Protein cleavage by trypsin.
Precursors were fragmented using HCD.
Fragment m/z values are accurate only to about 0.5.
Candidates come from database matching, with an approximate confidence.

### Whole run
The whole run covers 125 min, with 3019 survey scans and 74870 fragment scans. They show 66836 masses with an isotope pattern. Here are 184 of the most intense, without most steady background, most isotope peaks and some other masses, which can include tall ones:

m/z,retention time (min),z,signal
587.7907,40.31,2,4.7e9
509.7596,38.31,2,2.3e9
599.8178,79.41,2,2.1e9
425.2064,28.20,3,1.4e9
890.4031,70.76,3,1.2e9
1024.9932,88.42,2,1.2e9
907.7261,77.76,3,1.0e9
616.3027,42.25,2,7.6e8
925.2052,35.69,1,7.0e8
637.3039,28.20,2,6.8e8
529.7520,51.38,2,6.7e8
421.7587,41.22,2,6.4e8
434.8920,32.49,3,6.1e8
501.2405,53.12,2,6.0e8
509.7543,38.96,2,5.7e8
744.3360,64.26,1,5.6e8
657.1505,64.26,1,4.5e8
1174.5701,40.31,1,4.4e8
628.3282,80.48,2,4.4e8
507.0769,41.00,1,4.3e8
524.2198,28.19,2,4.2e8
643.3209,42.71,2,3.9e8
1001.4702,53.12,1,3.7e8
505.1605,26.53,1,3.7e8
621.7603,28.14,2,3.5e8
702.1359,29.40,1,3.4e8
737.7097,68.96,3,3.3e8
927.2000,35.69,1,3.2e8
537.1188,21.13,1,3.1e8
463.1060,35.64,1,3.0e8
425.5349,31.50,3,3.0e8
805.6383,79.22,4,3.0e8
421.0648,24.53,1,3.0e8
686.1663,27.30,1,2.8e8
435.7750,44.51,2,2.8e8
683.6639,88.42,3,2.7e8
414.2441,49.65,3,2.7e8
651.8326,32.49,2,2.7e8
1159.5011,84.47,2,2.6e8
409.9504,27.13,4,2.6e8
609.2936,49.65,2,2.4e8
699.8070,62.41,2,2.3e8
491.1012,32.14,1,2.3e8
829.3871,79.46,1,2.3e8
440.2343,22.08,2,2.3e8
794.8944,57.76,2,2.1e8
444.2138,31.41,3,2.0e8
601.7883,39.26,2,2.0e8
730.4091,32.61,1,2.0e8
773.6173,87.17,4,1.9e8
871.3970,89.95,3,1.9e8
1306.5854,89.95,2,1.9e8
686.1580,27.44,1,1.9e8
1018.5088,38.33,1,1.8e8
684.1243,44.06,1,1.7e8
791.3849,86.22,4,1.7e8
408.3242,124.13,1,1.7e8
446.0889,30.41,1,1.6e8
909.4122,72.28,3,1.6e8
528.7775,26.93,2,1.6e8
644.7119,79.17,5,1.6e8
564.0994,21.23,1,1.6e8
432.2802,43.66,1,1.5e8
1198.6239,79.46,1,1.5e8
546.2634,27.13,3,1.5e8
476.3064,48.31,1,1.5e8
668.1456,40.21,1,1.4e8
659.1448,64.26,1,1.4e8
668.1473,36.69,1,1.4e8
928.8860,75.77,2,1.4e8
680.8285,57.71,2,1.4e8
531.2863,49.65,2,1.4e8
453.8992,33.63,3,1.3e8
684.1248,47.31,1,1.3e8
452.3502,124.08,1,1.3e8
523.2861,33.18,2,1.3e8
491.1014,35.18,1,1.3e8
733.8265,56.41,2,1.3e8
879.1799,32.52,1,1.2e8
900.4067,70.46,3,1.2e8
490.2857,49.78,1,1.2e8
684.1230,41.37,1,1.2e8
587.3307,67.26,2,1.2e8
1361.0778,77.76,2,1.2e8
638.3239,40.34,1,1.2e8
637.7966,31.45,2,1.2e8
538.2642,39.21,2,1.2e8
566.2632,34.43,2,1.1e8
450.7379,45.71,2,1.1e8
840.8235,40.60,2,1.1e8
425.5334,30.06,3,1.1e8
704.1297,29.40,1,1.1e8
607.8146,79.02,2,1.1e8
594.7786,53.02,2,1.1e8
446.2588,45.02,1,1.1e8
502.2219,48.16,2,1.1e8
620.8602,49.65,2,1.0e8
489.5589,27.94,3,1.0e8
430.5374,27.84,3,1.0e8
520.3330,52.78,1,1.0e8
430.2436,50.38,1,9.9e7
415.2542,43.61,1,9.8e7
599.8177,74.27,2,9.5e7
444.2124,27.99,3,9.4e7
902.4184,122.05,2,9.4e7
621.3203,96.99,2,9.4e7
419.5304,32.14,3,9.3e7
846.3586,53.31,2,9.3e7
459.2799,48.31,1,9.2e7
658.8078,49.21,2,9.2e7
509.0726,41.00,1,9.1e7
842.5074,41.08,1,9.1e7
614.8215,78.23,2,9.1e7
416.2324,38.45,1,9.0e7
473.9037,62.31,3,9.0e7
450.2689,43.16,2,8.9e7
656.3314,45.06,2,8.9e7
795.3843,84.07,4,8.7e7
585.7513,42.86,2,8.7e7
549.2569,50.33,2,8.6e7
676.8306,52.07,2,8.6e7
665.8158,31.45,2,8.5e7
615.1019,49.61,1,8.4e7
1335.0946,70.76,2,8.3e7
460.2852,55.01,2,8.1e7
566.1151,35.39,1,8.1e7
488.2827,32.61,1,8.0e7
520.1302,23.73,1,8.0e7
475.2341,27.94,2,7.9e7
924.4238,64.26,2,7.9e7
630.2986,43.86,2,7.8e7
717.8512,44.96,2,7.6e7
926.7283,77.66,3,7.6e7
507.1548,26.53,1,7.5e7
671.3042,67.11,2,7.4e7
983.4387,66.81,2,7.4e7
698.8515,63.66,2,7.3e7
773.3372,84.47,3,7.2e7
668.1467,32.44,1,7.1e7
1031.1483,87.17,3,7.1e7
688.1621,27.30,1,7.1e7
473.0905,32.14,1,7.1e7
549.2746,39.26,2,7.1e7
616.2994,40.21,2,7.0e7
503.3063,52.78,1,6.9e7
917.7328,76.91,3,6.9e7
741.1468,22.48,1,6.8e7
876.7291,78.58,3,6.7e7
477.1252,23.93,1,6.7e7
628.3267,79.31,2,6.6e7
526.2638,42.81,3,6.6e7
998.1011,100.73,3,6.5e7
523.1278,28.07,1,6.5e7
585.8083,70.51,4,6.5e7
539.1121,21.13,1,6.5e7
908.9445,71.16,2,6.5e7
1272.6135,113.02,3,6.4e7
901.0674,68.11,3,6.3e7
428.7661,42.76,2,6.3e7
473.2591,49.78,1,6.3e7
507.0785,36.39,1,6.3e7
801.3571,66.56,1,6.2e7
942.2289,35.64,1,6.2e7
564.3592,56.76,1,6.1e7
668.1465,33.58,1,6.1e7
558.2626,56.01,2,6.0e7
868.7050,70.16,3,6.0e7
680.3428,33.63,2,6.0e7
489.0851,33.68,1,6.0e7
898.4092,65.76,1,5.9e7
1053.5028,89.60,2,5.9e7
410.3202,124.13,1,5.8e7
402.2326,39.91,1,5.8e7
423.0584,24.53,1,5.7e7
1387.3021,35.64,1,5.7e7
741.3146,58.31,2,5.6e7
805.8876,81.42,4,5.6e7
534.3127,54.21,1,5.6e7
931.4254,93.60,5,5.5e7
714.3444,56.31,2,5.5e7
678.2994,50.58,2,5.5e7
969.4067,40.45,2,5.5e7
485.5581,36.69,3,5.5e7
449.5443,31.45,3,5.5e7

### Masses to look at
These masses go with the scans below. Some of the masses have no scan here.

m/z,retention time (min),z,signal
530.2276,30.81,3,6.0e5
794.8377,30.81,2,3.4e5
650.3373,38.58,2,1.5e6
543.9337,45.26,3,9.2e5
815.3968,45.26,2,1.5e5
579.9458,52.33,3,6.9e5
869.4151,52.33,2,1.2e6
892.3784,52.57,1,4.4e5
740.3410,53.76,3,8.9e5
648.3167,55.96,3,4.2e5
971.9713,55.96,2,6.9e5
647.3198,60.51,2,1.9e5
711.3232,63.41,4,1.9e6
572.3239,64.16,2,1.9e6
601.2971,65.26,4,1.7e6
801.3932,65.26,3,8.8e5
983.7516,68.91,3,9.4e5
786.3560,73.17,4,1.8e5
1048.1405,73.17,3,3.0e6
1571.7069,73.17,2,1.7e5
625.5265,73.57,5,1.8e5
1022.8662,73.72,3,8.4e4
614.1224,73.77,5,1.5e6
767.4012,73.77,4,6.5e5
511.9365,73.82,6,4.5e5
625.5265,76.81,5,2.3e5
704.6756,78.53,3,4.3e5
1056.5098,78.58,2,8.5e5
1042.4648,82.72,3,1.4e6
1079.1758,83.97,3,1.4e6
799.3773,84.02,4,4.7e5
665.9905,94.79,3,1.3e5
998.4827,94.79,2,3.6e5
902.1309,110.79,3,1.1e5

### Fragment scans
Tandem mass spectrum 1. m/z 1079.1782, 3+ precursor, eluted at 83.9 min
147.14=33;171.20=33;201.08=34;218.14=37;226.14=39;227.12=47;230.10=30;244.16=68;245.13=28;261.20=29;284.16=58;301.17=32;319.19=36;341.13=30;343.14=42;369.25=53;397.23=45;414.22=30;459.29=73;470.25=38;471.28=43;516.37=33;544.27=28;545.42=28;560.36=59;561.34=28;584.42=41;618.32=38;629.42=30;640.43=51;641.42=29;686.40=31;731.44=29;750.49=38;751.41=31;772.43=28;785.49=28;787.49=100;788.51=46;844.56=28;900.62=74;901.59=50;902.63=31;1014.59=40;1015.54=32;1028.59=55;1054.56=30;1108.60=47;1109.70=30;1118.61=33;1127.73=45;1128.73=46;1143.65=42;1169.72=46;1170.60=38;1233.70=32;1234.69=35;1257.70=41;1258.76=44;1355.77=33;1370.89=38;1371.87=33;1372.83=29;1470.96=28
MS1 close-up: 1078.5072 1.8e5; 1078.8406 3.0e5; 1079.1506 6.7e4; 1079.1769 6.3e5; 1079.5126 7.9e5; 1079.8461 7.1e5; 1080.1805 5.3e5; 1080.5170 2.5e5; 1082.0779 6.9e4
Peaks accounted for: 147.14 y1, 171.20 b3++, 218.14 y2, 244.16 b2, 319.19 y3, 341.13 b3 or y6++, 470.25 b4, 629.42 b11++, 640.43 b6, 787.49 b7, 788.51 b7 M+1, 900.62 b8, 901.59 b8 M+1, 1028.59 b9, 1118.61 y10, 1143.65 b10, 1233.70 y11, 1257.70 b11, 1370.89 b12, 1371.87 b12 M+1
What it could be: {"KDPEGLFLQDNIVAEFSVDENGHMC(+57.02)ATAK": 0.98}

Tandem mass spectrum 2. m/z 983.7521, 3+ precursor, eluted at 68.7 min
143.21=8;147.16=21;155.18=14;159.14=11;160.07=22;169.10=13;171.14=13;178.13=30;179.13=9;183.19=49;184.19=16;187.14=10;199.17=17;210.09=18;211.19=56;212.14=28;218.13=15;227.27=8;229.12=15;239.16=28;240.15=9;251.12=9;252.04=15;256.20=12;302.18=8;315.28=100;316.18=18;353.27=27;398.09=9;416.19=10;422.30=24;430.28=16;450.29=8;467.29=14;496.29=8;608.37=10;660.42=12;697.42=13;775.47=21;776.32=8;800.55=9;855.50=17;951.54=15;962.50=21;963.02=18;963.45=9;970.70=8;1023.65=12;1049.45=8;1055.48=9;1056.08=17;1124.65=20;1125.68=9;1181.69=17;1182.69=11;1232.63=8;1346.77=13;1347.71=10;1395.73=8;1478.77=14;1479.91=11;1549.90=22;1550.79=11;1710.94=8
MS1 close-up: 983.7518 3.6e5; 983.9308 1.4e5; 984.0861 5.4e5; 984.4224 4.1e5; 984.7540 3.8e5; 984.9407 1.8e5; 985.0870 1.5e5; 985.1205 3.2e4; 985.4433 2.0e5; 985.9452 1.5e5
Peaks accounted for: no ion series assigned
What it could be: unknown

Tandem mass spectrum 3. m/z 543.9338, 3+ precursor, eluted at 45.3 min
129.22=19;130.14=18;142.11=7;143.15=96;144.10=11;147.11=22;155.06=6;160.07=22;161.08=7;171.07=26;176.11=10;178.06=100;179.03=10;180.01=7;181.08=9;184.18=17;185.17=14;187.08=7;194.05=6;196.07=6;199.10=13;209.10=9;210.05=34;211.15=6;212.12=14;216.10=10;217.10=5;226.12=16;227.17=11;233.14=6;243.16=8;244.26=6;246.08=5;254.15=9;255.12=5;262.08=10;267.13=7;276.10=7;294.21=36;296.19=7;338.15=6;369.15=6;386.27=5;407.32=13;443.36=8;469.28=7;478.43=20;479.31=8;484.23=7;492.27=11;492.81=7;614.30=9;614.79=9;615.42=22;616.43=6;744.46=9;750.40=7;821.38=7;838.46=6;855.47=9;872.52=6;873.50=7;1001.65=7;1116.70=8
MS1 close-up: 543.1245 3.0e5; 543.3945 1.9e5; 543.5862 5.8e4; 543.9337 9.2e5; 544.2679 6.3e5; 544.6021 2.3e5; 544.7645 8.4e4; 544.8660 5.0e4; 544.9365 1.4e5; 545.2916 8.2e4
Peaks accounted for: 129.22 y1-H2O, 143.15 a2, 147.11 y1, 171.07 b2, 254.15 b3-H2O, 294.21 y2, 369.15 b4-NH3, 386.27 b4, 407.32 y3, 478.43 y4, 479.31 y4 M+1, 492.27 y8-H2O++, 615.42 y5, 616.43 y5 M+1, 744.46 y6, 855.47 y7-NH3, 872.52 y7, 1001.65 y8, 1116.70 y9
What it could be: {"GLTNQDEQEHALFK": 0.99}

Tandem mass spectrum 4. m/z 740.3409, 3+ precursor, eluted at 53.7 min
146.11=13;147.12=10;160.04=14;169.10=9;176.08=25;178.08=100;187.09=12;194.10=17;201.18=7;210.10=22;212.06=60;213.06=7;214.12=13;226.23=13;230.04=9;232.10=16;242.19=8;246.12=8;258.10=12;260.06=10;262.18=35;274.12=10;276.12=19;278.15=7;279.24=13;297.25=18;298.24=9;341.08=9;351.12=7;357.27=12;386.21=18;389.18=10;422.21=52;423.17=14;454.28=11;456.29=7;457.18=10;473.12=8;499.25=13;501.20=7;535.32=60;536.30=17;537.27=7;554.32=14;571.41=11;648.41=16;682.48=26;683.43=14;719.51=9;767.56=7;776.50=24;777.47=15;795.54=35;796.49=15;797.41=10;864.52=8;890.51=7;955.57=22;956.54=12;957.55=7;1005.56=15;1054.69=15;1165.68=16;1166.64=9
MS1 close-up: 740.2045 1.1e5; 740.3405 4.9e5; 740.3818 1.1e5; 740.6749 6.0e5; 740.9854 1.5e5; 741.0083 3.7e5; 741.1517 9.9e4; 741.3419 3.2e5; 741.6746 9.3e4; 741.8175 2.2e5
Peaks accounted for: 212.06 y3++, 226.23 b2, 262.18 y2, 279.24 b3-H2O, 297.25 b3, 422.21 y3, 423.17 y3 M+1, 535.32 y4, 536.30 y4 M+1, 554.32 b5, 648.41 y5, 682.48 b6, 683.43 b6 M+1, 719.51 y6, 767.56 a7, 776.50 y7, 795.54 b7, 796.49 b7 M+1, 890.51 y8, 955.57 b8, 956.54 b8 M+1, 1005.56 y9, 1054.69 b9, 1165.68 y10, 1166.64 y10 M+1
What it could be: {"KPAPC(+57.02)QIC(+57.02)VC(+57.02)DNGAILC(+57.02)DK": 0.99}

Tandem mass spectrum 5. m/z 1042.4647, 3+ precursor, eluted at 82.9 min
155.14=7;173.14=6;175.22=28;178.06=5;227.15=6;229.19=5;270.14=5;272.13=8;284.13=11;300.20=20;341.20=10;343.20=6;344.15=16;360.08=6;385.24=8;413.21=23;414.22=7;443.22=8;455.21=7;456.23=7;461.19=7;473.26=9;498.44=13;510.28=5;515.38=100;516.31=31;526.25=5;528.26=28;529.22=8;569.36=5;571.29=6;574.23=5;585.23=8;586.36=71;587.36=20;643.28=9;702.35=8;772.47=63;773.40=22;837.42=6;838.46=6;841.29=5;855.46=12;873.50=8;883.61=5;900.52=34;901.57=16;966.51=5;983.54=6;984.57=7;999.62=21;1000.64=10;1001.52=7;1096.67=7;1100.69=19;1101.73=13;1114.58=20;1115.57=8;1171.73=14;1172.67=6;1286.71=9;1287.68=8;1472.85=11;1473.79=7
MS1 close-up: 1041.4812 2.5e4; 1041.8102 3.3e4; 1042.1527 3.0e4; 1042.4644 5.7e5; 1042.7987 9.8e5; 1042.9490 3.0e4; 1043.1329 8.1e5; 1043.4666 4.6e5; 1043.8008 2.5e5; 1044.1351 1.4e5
Peaks accounted for: 173.14 a2, 175.22 y1, 300.20 b3, 385.24 a4, 413.21 b4, 414.22 b4 M+1, 510.28 b5-H2O, 515.38 y4, 516.31 y4 M+1, 528.26 b5, 529.22 b5 M+1, 569.36 y5-NH3, 586.36 y5, 587.36 y5 M+1, 643.28 b6, 772.47 y6, 773.40 y6 M+1, 855.46 b8-H2O, 873.50 b8, 900.52 y7, 901.57 y7 M+1, 983.54 b9-H2O, 999.62 y8, 1000.64 y8 M+1, 1001.52 b9, 1100.69 y9, 1101.73 y9 M+1, 1114.58 b10, 1115.57 b10 M+1, 1171.73 y10, 1172.67 y10 M+1, 1286.71 y11, 1287.68 y11 M+1, 1472.85 y13, 1473.79 y13 M+1
What it could be: {"C(+39.99)GVLDDETQLAGGAGPEGEDATVQWAPQDR": 0.70, "none of these": 0.30}

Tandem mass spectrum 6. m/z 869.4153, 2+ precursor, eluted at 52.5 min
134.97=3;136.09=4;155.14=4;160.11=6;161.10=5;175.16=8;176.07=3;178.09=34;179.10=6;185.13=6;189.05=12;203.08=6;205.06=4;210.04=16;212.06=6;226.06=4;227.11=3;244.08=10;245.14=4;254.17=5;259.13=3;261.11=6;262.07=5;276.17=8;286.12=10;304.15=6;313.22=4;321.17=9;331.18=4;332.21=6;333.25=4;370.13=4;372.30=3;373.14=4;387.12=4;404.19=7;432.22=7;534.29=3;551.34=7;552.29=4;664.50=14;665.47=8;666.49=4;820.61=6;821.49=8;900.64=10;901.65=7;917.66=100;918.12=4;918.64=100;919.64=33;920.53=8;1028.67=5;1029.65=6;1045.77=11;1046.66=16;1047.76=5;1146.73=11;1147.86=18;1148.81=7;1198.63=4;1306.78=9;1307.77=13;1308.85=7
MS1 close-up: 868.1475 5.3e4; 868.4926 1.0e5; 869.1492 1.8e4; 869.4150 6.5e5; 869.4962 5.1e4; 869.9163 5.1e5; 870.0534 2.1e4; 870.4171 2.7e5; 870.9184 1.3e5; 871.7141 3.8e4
Peaks accounted for: 175.16 y1, 189.05 b2, 286.12 b3-H2O, 304.15 b3, 432.22 b4, 534.29 y4-NH3, 551.34 y4, 664.50 y5, 820.61 y7, 821.49 b7, 900.64 y8-NH3 or b8-H2O, 917.66 y8, 1028.67 y9-NH3, 1045.77 y9, 1146.73 y10, 1306.78 y11
What it could be: {"TSDQC(+57.02)TQPGVIFQTR": 0.99}

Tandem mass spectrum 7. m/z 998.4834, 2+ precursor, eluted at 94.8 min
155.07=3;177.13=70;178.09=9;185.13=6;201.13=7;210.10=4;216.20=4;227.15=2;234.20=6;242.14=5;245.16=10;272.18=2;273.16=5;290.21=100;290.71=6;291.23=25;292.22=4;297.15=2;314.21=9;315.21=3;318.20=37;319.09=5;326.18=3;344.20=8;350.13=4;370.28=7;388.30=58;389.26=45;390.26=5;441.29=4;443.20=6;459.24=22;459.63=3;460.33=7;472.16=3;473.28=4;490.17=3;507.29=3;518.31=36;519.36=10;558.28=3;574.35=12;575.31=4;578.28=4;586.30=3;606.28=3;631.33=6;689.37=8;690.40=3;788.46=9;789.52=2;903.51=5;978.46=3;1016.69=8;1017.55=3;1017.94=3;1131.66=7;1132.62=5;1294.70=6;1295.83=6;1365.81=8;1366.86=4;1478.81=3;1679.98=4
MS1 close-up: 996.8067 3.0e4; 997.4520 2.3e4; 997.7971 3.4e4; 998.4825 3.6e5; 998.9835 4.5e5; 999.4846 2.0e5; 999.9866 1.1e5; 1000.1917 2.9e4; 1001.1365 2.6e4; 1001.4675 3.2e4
Peaks accounted for: 177.13 a1, 216.20 y2-H2O, 234.20 y2, 273.16 y3-H2O, 290.21 a2, 291.23 y3, 318.20 b2, 370.28 y4-H2O, 388.30 y4, 441.29 y5-H2O, 459.24 y5, 518.31 b4, 519.36 b4 M+1, 574.35 y6, 575.31 y6 M+1, 631.33 b5, 689.37 y7, 690.40 y7 M+1, 788.46 y8, 789.52 y8 M+1, 903.51 y9, 1016.69 y10, 1017.55 y10 M+1, 1131.66 y11, 1132.62 y11 M+1, 1294.70 y12, 1295.83 y12 M+1, 1365.81 y13, 1366.86 y13 M+1, 1478.81 y14
What it could be: {"(+57.02)-FLAELAYDLDVDDAPGSK": 0.75, "none of these": 0.25}

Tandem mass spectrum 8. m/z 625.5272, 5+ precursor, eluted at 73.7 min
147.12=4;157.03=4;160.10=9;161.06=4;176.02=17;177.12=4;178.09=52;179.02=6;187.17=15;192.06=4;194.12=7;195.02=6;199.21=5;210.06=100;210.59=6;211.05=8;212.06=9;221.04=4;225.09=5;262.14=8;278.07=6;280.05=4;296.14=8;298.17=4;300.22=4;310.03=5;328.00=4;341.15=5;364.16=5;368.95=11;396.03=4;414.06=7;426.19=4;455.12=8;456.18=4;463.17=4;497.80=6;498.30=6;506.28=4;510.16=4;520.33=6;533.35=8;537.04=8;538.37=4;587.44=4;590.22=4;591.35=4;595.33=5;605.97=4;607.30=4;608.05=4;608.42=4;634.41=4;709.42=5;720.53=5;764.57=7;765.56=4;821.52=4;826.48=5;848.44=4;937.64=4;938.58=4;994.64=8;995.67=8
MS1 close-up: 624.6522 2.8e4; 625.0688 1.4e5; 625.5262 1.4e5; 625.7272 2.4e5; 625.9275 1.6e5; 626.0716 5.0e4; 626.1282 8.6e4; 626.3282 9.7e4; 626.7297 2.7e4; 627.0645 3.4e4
Peaks accounted for: 147.12 y1, 199.21 a2, 262.14 y2, 296.14 b3-H2O, 520.33 b5-H2O, 533.35 y5, 538.37 b5, 709.42 y6-H2O, 764.57 b7, 765.56 b7 M+1, 826.48 y7, 994.64 y9
What it could be: {"LLSHSLLVTLAC(+57.02)HHPSDFTPAVH(+57.02)ASLDK": 0.40, "none of these": 0.60}

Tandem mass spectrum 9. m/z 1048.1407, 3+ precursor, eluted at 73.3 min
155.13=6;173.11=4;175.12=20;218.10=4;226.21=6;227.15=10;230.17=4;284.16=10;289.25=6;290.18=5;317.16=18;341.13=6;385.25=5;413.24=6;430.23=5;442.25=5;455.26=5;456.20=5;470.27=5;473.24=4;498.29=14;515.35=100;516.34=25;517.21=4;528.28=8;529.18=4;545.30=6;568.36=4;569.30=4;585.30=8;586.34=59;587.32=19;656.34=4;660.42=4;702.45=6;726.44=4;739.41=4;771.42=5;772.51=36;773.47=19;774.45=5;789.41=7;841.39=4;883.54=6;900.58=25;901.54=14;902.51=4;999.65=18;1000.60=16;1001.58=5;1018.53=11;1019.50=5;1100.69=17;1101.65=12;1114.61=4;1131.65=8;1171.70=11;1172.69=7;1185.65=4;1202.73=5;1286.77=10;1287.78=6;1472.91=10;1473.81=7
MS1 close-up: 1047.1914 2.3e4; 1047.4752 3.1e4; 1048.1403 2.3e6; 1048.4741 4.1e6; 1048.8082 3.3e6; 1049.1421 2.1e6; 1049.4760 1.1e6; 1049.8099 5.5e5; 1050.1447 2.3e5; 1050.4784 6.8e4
Peaks accounted for: 175.12 y1, 218.10 b2, 289.25 a3, 317.16 b3, 430.23 b4, 498.29 y4-NH3, 515.35 y4, 516.34 y4 M+1, 545.30 b5, 568.36 y5-H2O, 569.30 y5-NH3, 586.34 y5, 587.32 y5 M+1, 660.42 b6, 772.51 y6, 773.47 y6 M+1, 789.41 b7, 883.54 y7-NH3, 900.58 y7, 901.54 y7 M+1, 999.65 y8, 1018.53 b9, 1019.50 b9 M+1, 1100.69 y9, 1101.65 y9 M+1, 1114.61 b10-NH3, 1131.65 b10, 1171.70 y10, 1172.69 y10 M+1, 1185.65 b11-NH3, 1202.73 b11, 1286.77 y11, 1287.78 y11 M+1, 1472.91 y13, 1473.81 y13 M+1
What it could be: {"C(+57.02)GVLDDETQLAGGAGPEGEDATVQWAPQDR": 0.99}

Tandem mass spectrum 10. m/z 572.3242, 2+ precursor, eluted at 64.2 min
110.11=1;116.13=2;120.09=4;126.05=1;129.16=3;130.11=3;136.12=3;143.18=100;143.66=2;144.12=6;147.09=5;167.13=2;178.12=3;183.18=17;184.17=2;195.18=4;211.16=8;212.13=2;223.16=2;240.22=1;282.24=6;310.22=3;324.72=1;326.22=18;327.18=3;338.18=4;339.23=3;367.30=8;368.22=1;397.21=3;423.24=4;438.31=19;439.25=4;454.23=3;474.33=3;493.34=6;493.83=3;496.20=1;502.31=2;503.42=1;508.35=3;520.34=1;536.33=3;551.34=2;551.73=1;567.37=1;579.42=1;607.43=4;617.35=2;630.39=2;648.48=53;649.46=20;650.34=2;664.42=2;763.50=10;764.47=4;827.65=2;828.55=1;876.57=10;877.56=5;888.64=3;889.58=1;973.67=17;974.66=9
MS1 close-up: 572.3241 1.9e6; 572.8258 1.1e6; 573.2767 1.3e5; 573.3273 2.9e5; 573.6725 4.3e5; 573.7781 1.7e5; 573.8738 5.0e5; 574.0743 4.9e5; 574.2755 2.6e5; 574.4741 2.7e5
Peaks accounted for: 129.16 y1-H2O, 136.12 imm(Y), 143.18 a2, 147.09 y1, 423.24 y3, 648.48 y6, 649.46 y6 M+1, 664.42 b7, 763.50 y7, 764.47 y7 M+1, 973.67 y9, 974.66 y9 M+1
What it could be: {"LGIPDPAGYIK": 0.95}

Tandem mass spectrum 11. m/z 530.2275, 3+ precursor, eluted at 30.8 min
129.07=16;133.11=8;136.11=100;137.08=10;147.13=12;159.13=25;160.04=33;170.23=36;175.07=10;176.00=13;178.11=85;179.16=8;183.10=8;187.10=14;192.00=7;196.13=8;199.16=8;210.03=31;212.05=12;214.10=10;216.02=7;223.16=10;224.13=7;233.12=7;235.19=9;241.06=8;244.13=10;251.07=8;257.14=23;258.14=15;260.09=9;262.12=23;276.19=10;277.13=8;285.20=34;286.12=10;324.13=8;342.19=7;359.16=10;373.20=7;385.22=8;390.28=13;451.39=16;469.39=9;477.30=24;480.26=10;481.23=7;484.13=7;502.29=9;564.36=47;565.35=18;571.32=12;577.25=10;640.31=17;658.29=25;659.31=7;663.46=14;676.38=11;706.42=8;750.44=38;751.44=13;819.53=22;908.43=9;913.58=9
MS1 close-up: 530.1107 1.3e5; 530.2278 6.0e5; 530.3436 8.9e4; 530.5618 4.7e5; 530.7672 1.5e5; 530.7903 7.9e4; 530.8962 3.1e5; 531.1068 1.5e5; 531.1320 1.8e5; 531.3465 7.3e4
Peaks accounted for: 136.11 imm(Y), 147.13 y1, 257.14 a2, 276.19 y2, 285.20 b2, 342.19 b3, 373.20 y3-NH3, 390.28 y3, 477.30 y4, 502.29 b4, 564.36 y5, 565.35 y5 M+1, 571.32 b5-H2O, 658.29 b6-H2O, 659.31 b6-H2O M+1, 663.46 y6, 676.38 b6, 750.44 y7, 751.44 y7 M+1, 908.43 b8-H2O, 913.58 y8
What it could be: {"HFGC(+57.02)SSYSVSSNEK": 0.99}

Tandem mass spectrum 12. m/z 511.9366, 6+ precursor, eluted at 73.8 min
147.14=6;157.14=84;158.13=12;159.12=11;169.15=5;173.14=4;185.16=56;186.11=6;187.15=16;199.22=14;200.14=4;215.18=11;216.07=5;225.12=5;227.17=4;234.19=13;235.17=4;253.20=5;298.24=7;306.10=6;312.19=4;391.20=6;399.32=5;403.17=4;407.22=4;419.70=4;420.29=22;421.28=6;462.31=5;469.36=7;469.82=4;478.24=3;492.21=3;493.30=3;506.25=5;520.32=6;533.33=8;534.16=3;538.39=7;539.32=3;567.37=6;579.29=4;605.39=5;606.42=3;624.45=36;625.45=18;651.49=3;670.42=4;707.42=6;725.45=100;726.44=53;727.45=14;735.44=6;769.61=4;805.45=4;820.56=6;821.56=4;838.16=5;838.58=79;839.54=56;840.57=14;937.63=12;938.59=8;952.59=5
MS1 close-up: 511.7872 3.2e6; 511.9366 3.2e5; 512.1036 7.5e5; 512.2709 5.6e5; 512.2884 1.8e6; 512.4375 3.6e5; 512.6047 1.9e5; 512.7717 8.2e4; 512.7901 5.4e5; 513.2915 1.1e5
Peaks accounted for: 147.14 y1, 199.22 a2, 227.17 b2, 462.31 y4, 533.33 y5, 534.16 y5 M+1, 538.39 b5, 539.32 b5 M+1, 651.49 b6, 670.42 y6, 769.61 y7, 937.63 y9, 938.59 y9 M+1
What it could be: {"LLSHSLLVTLAC(+57.02)HHPSDFTPAVHASLDK": 0.90}

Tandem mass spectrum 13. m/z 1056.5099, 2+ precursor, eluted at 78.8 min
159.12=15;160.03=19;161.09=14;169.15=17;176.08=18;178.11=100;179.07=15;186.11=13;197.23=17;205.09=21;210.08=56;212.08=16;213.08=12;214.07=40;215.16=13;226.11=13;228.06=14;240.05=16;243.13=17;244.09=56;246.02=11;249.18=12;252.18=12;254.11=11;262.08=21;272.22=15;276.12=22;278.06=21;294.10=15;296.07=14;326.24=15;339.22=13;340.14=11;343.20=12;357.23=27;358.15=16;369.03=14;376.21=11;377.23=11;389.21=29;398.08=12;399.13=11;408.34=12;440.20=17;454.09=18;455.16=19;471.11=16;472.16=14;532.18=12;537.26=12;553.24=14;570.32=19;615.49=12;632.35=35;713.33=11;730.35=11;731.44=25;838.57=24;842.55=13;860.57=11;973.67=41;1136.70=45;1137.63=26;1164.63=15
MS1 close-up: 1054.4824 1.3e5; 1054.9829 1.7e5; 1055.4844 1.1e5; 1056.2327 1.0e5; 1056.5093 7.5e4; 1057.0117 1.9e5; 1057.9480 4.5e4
Peaks accounted for: 186.11 a2, 197.23 b2-NH3, 214.07 b2, 276.12 y2, 326.24 b3-NH3, 343.20 b3, 389.21 y3, 440.20 b4-NH3, 553.24 b5-NH3, 570.32 b5, 632.35 y5, 713.33 y6-H2O, 731.44 y6, 860.57 y7, 973.67 y8, 1136.70 y9, 1137.63 y9 M+1
What it could be: {"VNENLENYYLEVNELEK": 0.99}

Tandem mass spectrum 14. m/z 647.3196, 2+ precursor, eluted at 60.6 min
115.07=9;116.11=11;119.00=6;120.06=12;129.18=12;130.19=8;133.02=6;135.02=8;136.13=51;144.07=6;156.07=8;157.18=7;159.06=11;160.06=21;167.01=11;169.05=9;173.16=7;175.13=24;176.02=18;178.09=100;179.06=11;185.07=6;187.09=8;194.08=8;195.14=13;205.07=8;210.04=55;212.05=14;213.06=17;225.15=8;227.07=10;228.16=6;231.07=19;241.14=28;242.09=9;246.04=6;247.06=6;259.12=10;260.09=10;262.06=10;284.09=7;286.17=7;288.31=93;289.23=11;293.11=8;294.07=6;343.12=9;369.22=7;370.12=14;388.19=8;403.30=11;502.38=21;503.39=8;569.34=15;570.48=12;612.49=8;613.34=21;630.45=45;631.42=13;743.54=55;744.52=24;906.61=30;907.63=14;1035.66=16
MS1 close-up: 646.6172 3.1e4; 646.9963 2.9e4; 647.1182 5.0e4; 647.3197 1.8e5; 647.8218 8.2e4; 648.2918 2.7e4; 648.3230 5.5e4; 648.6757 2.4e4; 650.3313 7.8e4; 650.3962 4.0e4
Peaks accounted for: 136.13 imm(Y), 175.13 y1, 241.14 b2-H2O, 259.12 b2, 288.31 y2, 370.12 b3-H2O, 388.19 b3, 403.30 y3, 502.38 y4, 503.39 y4 M+1, 612.49 y5-H2O, 630.45 y5, 631.42 y5 M+1, 743.54 y6, 744.52 y6 M+1, 906.61 y7, 907.63 y7 M+1, 1035.66 y8
What it could be: {"EEEYLQVDLR": 0.99}

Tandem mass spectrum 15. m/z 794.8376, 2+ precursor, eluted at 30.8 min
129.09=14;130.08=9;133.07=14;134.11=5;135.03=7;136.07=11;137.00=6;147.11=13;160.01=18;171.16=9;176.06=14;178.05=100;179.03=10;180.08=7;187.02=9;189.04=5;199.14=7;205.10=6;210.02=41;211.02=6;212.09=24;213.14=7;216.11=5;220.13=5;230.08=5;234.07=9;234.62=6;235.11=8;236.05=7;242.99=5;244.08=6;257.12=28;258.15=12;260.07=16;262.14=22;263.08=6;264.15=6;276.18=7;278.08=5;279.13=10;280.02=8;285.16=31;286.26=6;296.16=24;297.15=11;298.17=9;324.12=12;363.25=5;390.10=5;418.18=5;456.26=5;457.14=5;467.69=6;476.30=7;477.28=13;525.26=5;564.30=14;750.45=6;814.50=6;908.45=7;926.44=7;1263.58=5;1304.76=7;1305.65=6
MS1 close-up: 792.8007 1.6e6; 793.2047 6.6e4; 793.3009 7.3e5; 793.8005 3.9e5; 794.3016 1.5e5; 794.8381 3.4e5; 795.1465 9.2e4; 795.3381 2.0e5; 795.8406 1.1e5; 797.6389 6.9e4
The same neutral mass as scan 11, in a different charge state and at about the same time. Shared peaks include scan 11's b2, y1, y2, y3, y4, y5 and y7.
Peaks accounted for: 129.09 y1-H2O, 136.07 imm(Y), 147.11 y1, 257.12 a2, 276.18 y2, 285.16 b2, 324.12 b3-H2O, 390.10 y3, 477.28 y4, 564.30 y5, 750.45 y7, 908.45 b8-H2O, 926.44 b8, 1304.76 y12, 1305.65 y12 M+1
What it could be: {"HFGC(+57.02)SSYSVSSNEK": 0.99}

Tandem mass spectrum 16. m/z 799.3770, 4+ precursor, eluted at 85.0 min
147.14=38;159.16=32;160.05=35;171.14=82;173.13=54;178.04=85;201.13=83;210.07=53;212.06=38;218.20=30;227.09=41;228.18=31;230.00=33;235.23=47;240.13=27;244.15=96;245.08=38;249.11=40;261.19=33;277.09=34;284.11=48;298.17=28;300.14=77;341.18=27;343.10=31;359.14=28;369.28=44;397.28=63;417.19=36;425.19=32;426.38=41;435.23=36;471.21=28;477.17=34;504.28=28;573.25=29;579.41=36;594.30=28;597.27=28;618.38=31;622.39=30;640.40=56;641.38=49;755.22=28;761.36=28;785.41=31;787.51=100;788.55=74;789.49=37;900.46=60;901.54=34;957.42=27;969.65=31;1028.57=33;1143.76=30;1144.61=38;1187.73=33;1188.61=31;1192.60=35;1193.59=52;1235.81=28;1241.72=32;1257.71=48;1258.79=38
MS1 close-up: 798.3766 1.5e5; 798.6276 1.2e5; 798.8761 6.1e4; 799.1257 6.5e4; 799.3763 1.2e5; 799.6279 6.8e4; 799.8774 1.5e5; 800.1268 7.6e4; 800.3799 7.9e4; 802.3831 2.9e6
Compared with scan 1, the neutral mass is about 41.03 Da lighter. The peaks in common include scan 1's b3++, b7, b8, b9, b10, b11, y1 and y2. Shifted by that mass: that scan's y11 to 1192.60.
Peaks accounted for: 147.14 y1, 171.14 b3++, 218.20 y2, 244.15 b2, 341.18 b3, 640.40 b6 or y6, 787.51 b7, 900.46 b8, 901.54 b8 M+1, 969.65 y18++, 1028.57 b9, 1143.76 b10, 1192.60 y11, 1257.71 b11, 1258.79 b11 M+1
What it could be: {"KDPEGLFLQDNIVAEFSVDENGHM(+15.99)CATAK": 0.95}

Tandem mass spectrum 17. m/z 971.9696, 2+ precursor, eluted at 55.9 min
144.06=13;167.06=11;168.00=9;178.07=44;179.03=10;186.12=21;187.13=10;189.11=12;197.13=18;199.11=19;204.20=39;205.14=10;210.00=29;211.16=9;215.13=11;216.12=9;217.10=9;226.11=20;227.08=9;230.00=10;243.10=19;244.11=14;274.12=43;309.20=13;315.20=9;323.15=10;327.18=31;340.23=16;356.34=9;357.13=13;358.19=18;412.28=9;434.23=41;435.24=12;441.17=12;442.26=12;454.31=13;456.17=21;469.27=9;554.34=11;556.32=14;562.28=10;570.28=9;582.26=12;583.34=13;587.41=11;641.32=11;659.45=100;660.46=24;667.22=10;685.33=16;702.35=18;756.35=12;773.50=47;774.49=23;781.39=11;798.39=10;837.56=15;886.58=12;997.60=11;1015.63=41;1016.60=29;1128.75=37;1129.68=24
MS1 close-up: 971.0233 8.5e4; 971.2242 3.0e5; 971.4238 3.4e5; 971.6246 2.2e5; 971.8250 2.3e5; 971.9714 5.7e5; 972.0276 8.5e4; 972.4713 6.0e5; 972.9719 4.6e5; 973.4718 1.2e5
Peaks accounted for: 189.11 a2, 199.11 b2-H2O, 204.20 y2, 327.18 b3-H2O, 434.23 y4, 435.24 y4 M+1, 556.32 b5-NH3, 562.28 y5, 659.45 y6, 660.46 y6 M+1, 685.33 b6-NH3, 702.35 b6, 773.50 y7, 774.49 y7 M+1, 798.39 b7-NH3, 886.58 y8, 997.60 y9-H2O, 1015.63 y9, 1016.60 y9 M+1, 1128.75 y10, 1129.68 y10 M+1
What it could be: {"DTQNNELIEINPQTEGK": 0.99}

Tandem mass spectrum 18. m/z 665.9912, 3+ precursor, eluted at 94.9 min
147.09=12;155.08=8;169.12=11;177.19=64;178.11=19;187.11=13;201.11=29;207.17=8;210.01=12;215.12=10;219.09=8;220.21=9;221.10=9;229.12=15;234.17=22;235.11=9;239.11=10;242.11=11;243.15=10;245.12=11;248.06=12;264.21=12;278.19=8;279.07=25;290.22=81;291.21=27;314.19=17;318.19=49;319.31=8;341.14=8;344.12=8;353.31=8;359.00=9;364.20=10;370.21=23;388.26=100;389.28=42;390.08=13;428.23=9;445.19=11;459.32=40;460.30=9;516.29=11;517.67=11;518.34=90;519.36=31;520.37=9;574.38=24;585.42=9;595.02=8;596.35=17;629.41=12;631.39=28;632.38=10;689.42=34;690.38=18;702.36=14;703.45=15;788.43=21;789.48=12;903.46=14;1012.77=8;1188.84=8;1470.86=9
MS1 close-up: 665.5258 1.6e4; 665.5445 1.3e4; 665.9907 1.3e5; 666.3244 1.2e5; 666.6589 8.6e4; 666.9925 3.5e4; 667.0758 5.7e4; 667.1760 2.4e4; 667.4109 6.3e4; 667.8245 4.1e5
Peaks accounted for: no ion series assigned
What it could be: unknown

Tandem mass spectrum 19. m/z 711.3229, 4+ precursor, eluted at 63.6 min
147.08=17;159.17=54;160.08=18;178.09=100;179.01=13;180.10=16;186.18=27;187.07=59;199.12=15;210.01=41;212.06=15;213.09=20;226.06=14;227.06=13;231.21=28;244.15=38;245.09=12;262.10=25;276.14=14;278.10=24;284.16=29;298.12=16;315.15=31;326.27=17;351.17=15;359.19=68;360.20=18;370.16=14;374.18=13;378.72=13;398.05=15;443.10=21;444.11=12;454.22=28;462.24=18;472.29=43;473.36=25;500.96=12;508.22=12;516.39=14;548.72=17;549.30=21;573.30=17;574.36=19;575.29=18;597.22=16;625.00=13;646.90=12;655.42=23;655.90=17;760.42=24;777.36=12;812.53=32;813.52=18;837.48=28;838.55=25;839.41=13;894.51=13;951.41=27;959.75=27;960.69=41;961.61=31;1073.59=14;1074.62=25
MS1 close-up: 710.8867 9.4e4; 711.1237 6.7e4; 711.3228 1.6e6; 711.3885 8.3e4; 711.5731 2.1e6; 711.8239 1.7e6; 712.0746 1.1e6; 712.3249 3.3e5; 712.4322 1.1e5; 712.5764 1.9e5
Peaks accounted for: 147.08 y1, 159.17 imm(W), 180.10 y3++, 187.07 b2, 244.15 y2-H2O, 262.10 y2, 298.12 b3-NH3, 315.15 b3, 359.19 y3, 360.20 y3 M+1, 462.24 b4, 472.29 y4, 777.36 b7, 812.53 y8, 813.52 y8 M+1
What it could be: {"ADQFAN(+0.98)EWGQSGKDPNHFGPADLPDK": 0.55, "ADQFANEWGQSGKDPN(+0.98)HFGPADLPDK": 0.25, "ADQFANEWGQ(+0.98)SGKDPNHFGPADLPDK": 0.05}

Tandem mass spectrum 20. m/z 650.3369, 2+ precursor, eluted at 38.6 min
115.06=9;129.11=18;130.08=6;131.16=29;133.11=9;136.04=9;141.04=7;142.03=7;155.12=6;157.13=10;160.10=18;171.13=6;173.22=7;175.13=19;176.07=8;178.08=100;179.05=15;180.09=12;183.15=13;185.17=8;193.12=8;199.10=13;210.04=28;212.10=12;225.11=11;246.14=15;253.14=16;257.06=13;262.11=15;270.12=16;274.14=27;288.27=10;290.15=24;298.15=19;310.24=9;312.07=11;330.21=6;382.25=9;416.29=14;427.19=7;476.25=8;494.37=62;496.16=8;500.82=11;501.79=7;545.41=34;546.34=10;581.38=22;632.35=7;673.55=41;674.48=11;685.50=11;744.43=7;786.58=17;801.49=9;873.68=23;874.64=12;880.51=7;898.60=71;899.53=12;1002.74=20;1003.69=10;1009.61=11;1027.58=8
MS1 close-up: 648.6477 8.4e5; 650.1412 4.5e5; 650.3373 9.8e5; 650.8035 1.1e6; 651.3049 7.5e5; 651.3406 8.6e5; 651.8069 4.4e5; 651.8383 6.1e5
Peaks accounted for: no ion series assigned
What it could be: no confident match

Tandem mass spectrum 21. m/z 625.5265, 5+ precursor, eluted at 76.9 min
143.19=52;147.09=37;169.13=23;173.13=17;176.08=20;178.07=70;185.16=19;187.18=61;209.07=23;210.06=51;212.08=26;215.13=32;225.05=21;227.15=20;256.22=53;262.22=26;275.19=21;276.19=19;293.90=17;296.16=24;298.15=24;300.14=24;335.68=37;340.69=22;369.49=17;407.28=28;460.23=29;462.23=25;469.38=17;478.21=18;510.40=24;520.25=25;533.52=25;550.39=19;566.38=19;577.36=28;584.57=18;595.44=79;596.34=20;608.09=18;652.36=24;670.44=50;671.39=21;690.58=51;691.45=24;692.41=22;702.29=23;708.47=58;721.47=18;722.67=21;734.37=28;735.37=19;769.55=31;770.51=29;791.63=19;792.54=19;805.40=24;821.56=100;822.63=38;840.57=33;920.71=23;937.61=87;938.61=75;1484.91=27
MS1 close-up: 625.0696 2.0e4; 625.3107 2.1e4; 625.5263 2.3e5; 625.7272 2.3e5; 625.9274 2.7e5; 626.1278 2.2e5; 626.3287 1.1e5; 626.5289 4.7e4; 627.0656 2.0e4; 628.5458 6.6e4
Peaks accounted for: 147.09 y1, 227.15 b2, 262.22 y2, 335.68 y6++, 462.23 y4, 469.38 y9++, 533.52 y5, 577.36 b5-H2O, 595.44 b5, 596.34 b5 M+1, 652.36 y6-H2O, 670.44 y6, 671.39 y6 M+1, 708.47 b6, 769.55 y7, 821.56 b7, 822.63 b7 M+1, 840.57 y8, 920.71 b8, 937.61 y9, 1484.91 y14 or b13-H2O
What it could be: {"LLSH(+57.02)SLLVTLAC(+57.02)HHPSDFTPAVHASLDK": 0.50, "(+57.02)-LLSHSLLVTLAC(+57.02)HHPSDFTPAVHASLDK": 0.25, "none of these": 0.25}

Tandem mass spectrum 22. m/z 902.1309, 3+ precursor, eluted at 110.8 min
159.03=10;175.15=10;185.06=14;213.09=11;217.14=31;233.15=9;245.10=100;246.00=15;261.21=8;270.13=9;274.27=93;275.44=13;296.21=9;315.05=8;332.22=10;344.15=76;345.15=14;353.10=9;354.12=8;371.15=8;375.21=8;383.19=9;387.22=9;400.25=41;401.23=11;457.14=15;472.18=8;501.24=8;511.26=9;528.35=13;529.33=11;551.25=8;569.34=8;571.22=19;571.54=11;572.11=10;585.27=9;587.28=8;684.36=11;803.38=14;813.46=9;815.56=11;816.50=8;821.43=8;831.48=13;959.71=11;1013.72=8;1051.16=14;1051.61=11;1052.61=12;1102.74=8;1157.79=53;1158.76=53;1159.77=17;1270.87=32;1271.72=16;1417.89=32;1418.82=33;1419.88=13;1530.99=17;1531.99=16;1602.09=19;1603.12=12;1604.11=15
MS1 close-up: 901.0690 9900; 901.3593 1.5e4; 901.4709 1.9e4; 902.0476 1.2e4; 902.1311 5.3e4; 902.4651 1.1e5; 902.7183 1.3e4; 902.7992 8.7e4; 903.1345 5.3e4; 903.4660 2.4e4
Peaks accounted for: 159.03 imm(W), 175.15 y1, 217.14 a2, 245.10 b2, 344.15 b3, 383.19 y4-NH3, 400.25 y4, 401.23 y4 M+1, 457.14 b4, 511.26 y14+++ or y5-NH3, 528.35 y5, 587.28 b5-NH3, 803.38 b14++, 1013.72 y9, 1051.16 y19++, 1157.79 y11, 1270.87 y12, 1271.72 y12 M+1, 1417.89 y13, 1418.82 y13 M+1, 1530.99 y14, 1531.99 y14 M+1, 1602.09 y15, 1603.12 y15 M+1
What it could be: {"DEVLFPSWEALFLGSEGWLKPGAR": 0.99}

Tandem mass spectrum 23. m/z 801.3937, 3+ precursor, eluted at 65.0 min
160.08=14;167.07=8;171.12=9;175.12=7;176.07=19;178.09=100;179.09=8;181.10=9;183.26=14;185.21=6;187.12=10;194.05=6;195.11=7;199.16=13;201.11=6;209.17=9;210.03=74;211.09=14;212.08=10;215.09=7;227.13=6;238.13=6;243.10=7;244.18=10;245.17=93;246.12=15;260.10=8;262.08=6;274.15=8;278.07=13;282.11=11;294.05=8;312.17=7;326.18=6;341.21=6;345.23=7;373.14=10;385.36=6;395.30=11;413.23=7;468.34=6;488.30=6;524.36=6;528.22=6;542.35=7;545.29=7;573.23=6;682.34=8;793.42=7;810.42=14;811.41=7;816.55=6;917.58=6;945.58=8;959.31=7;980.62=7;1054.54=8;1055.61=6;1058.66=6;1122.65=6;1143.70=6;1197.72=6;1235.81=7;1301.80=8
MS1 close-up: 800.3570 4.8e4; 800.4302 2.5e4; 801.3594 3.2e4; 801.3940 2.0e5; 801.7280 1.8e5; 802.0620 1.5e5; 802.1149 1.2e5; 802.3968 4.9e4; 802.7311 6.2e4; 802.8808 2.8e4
Peaks accounted for: 183.26 a2, 187.12 y3++, 227.13 y2-H2O, 245.17 y2, 312.17 b3, 373.14 y3, 395.30 b4-H2O, 413.23 b4, 488.30 y4, 917.58 y8, 1054.54 y9, 1055.61 y9 M+1, 1122.65 b10, 1235.81 b11
What it could be: {"LPTTLELGHC(+57.02)IIHAENDDKPE": 0.99}

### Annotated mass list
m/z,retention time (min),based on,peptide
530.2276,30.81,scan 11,HFGC(+57.02)SSYSVSSNEK
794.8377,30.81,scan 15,HFGC(+57.02)SSYSVSSNEK
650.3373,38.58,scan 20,unknown
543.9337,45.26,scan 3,GLTNQDEQEHALFK
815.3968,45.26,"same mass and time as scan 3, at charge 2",GLTNQDEQEHALFK
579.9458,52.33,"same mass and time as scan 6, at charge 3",TSDQC(+57.02)TQPGVIFQTR
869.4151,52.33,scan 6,TSDQC(+57.02)TQPGVIFQTR
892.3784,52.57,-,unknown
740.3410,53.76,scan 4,KPAPC(+57.02)QIC(+57.02)VC(+57.02)DNGAILC(+57.02)DK
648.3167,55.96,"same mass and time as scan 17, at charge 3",DTQNNELIEINPQTEGK
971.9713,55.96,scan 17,DTQNNELIEINPQTEGK
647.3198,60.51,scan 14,EEEYLQVDLR
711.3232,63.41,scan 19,ADQFAN(+0.98)EWGQSGKDPNHFGPADLPDK (uncertain)
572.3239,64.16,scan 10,LGIPDPAGYIK
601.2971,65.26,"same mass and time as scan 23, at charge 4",LPTTLELGHC(+57.02)IIHAENDDKPE
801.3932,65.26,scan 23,LPTTLELGHC(+57.02)IIHAENDDKPE
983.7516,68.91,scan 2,unknown
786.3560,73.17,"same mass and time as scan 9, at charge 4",C(+57.02)GVLDDETQLAGGAGPEGEDATVQWAPQDR
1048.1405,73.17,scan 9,C(+57.02)GVLDDETQLAGGAGPEGEDATVQWAPQDR
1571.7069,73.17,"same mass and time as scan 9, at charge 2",C(+57.02)GVLDDETQLAGGAGPEGEDATVQWAPQDR
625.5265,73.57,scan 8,LLSHSLLVTLAC(+57.02)HHPSDFTPAVH(+57.02)ASLDK (only a guess)
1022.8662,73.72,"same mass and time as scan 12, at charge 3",LLSHSLLVTLAC(+57.02)HHPSDFTPAVHASLDK
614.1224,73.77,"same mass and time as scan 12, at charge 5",LLSHSLLVTLAC(+57.02)HHPSDFTPAVHASLDK
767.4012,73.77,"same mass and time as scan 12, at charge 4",LLSHSLLVTLAC(+57.02)HHPSDFTPAVHASLDK
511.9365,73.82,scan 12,LLSHSLLVTLAC(+57.02)HHPSDFTPAVHASLDK
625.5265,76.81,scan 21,LLSH(+57.02)SLLVTLAC(+57.02)HHPSDFTPAVHASLDK (only a guess)
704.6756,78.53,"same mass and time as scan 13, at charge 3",VNENLENYYLEVNELEK
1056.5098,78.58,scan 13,VNENLENYYLEVNELEK
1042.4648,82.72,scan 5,C(+39.99)GVLDDETQLAGGAGPEGEDATVQWAPQDR (uncertain)
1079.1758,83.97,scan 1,KDPEGLFLQDNIVAEFSVDENGHMC(+57.02)ATAK
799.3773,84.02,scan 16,KDPEGLFLQDNIVAEFSVDENGHM(+15.99)CATAK
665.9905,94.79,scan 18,unknown
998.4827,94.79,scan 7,(+57.02)-FLAELAYDLDVDDAPGSK (uncertain)
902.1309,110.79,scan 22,DEVLFPSWEALFLGSEGWLKPGAR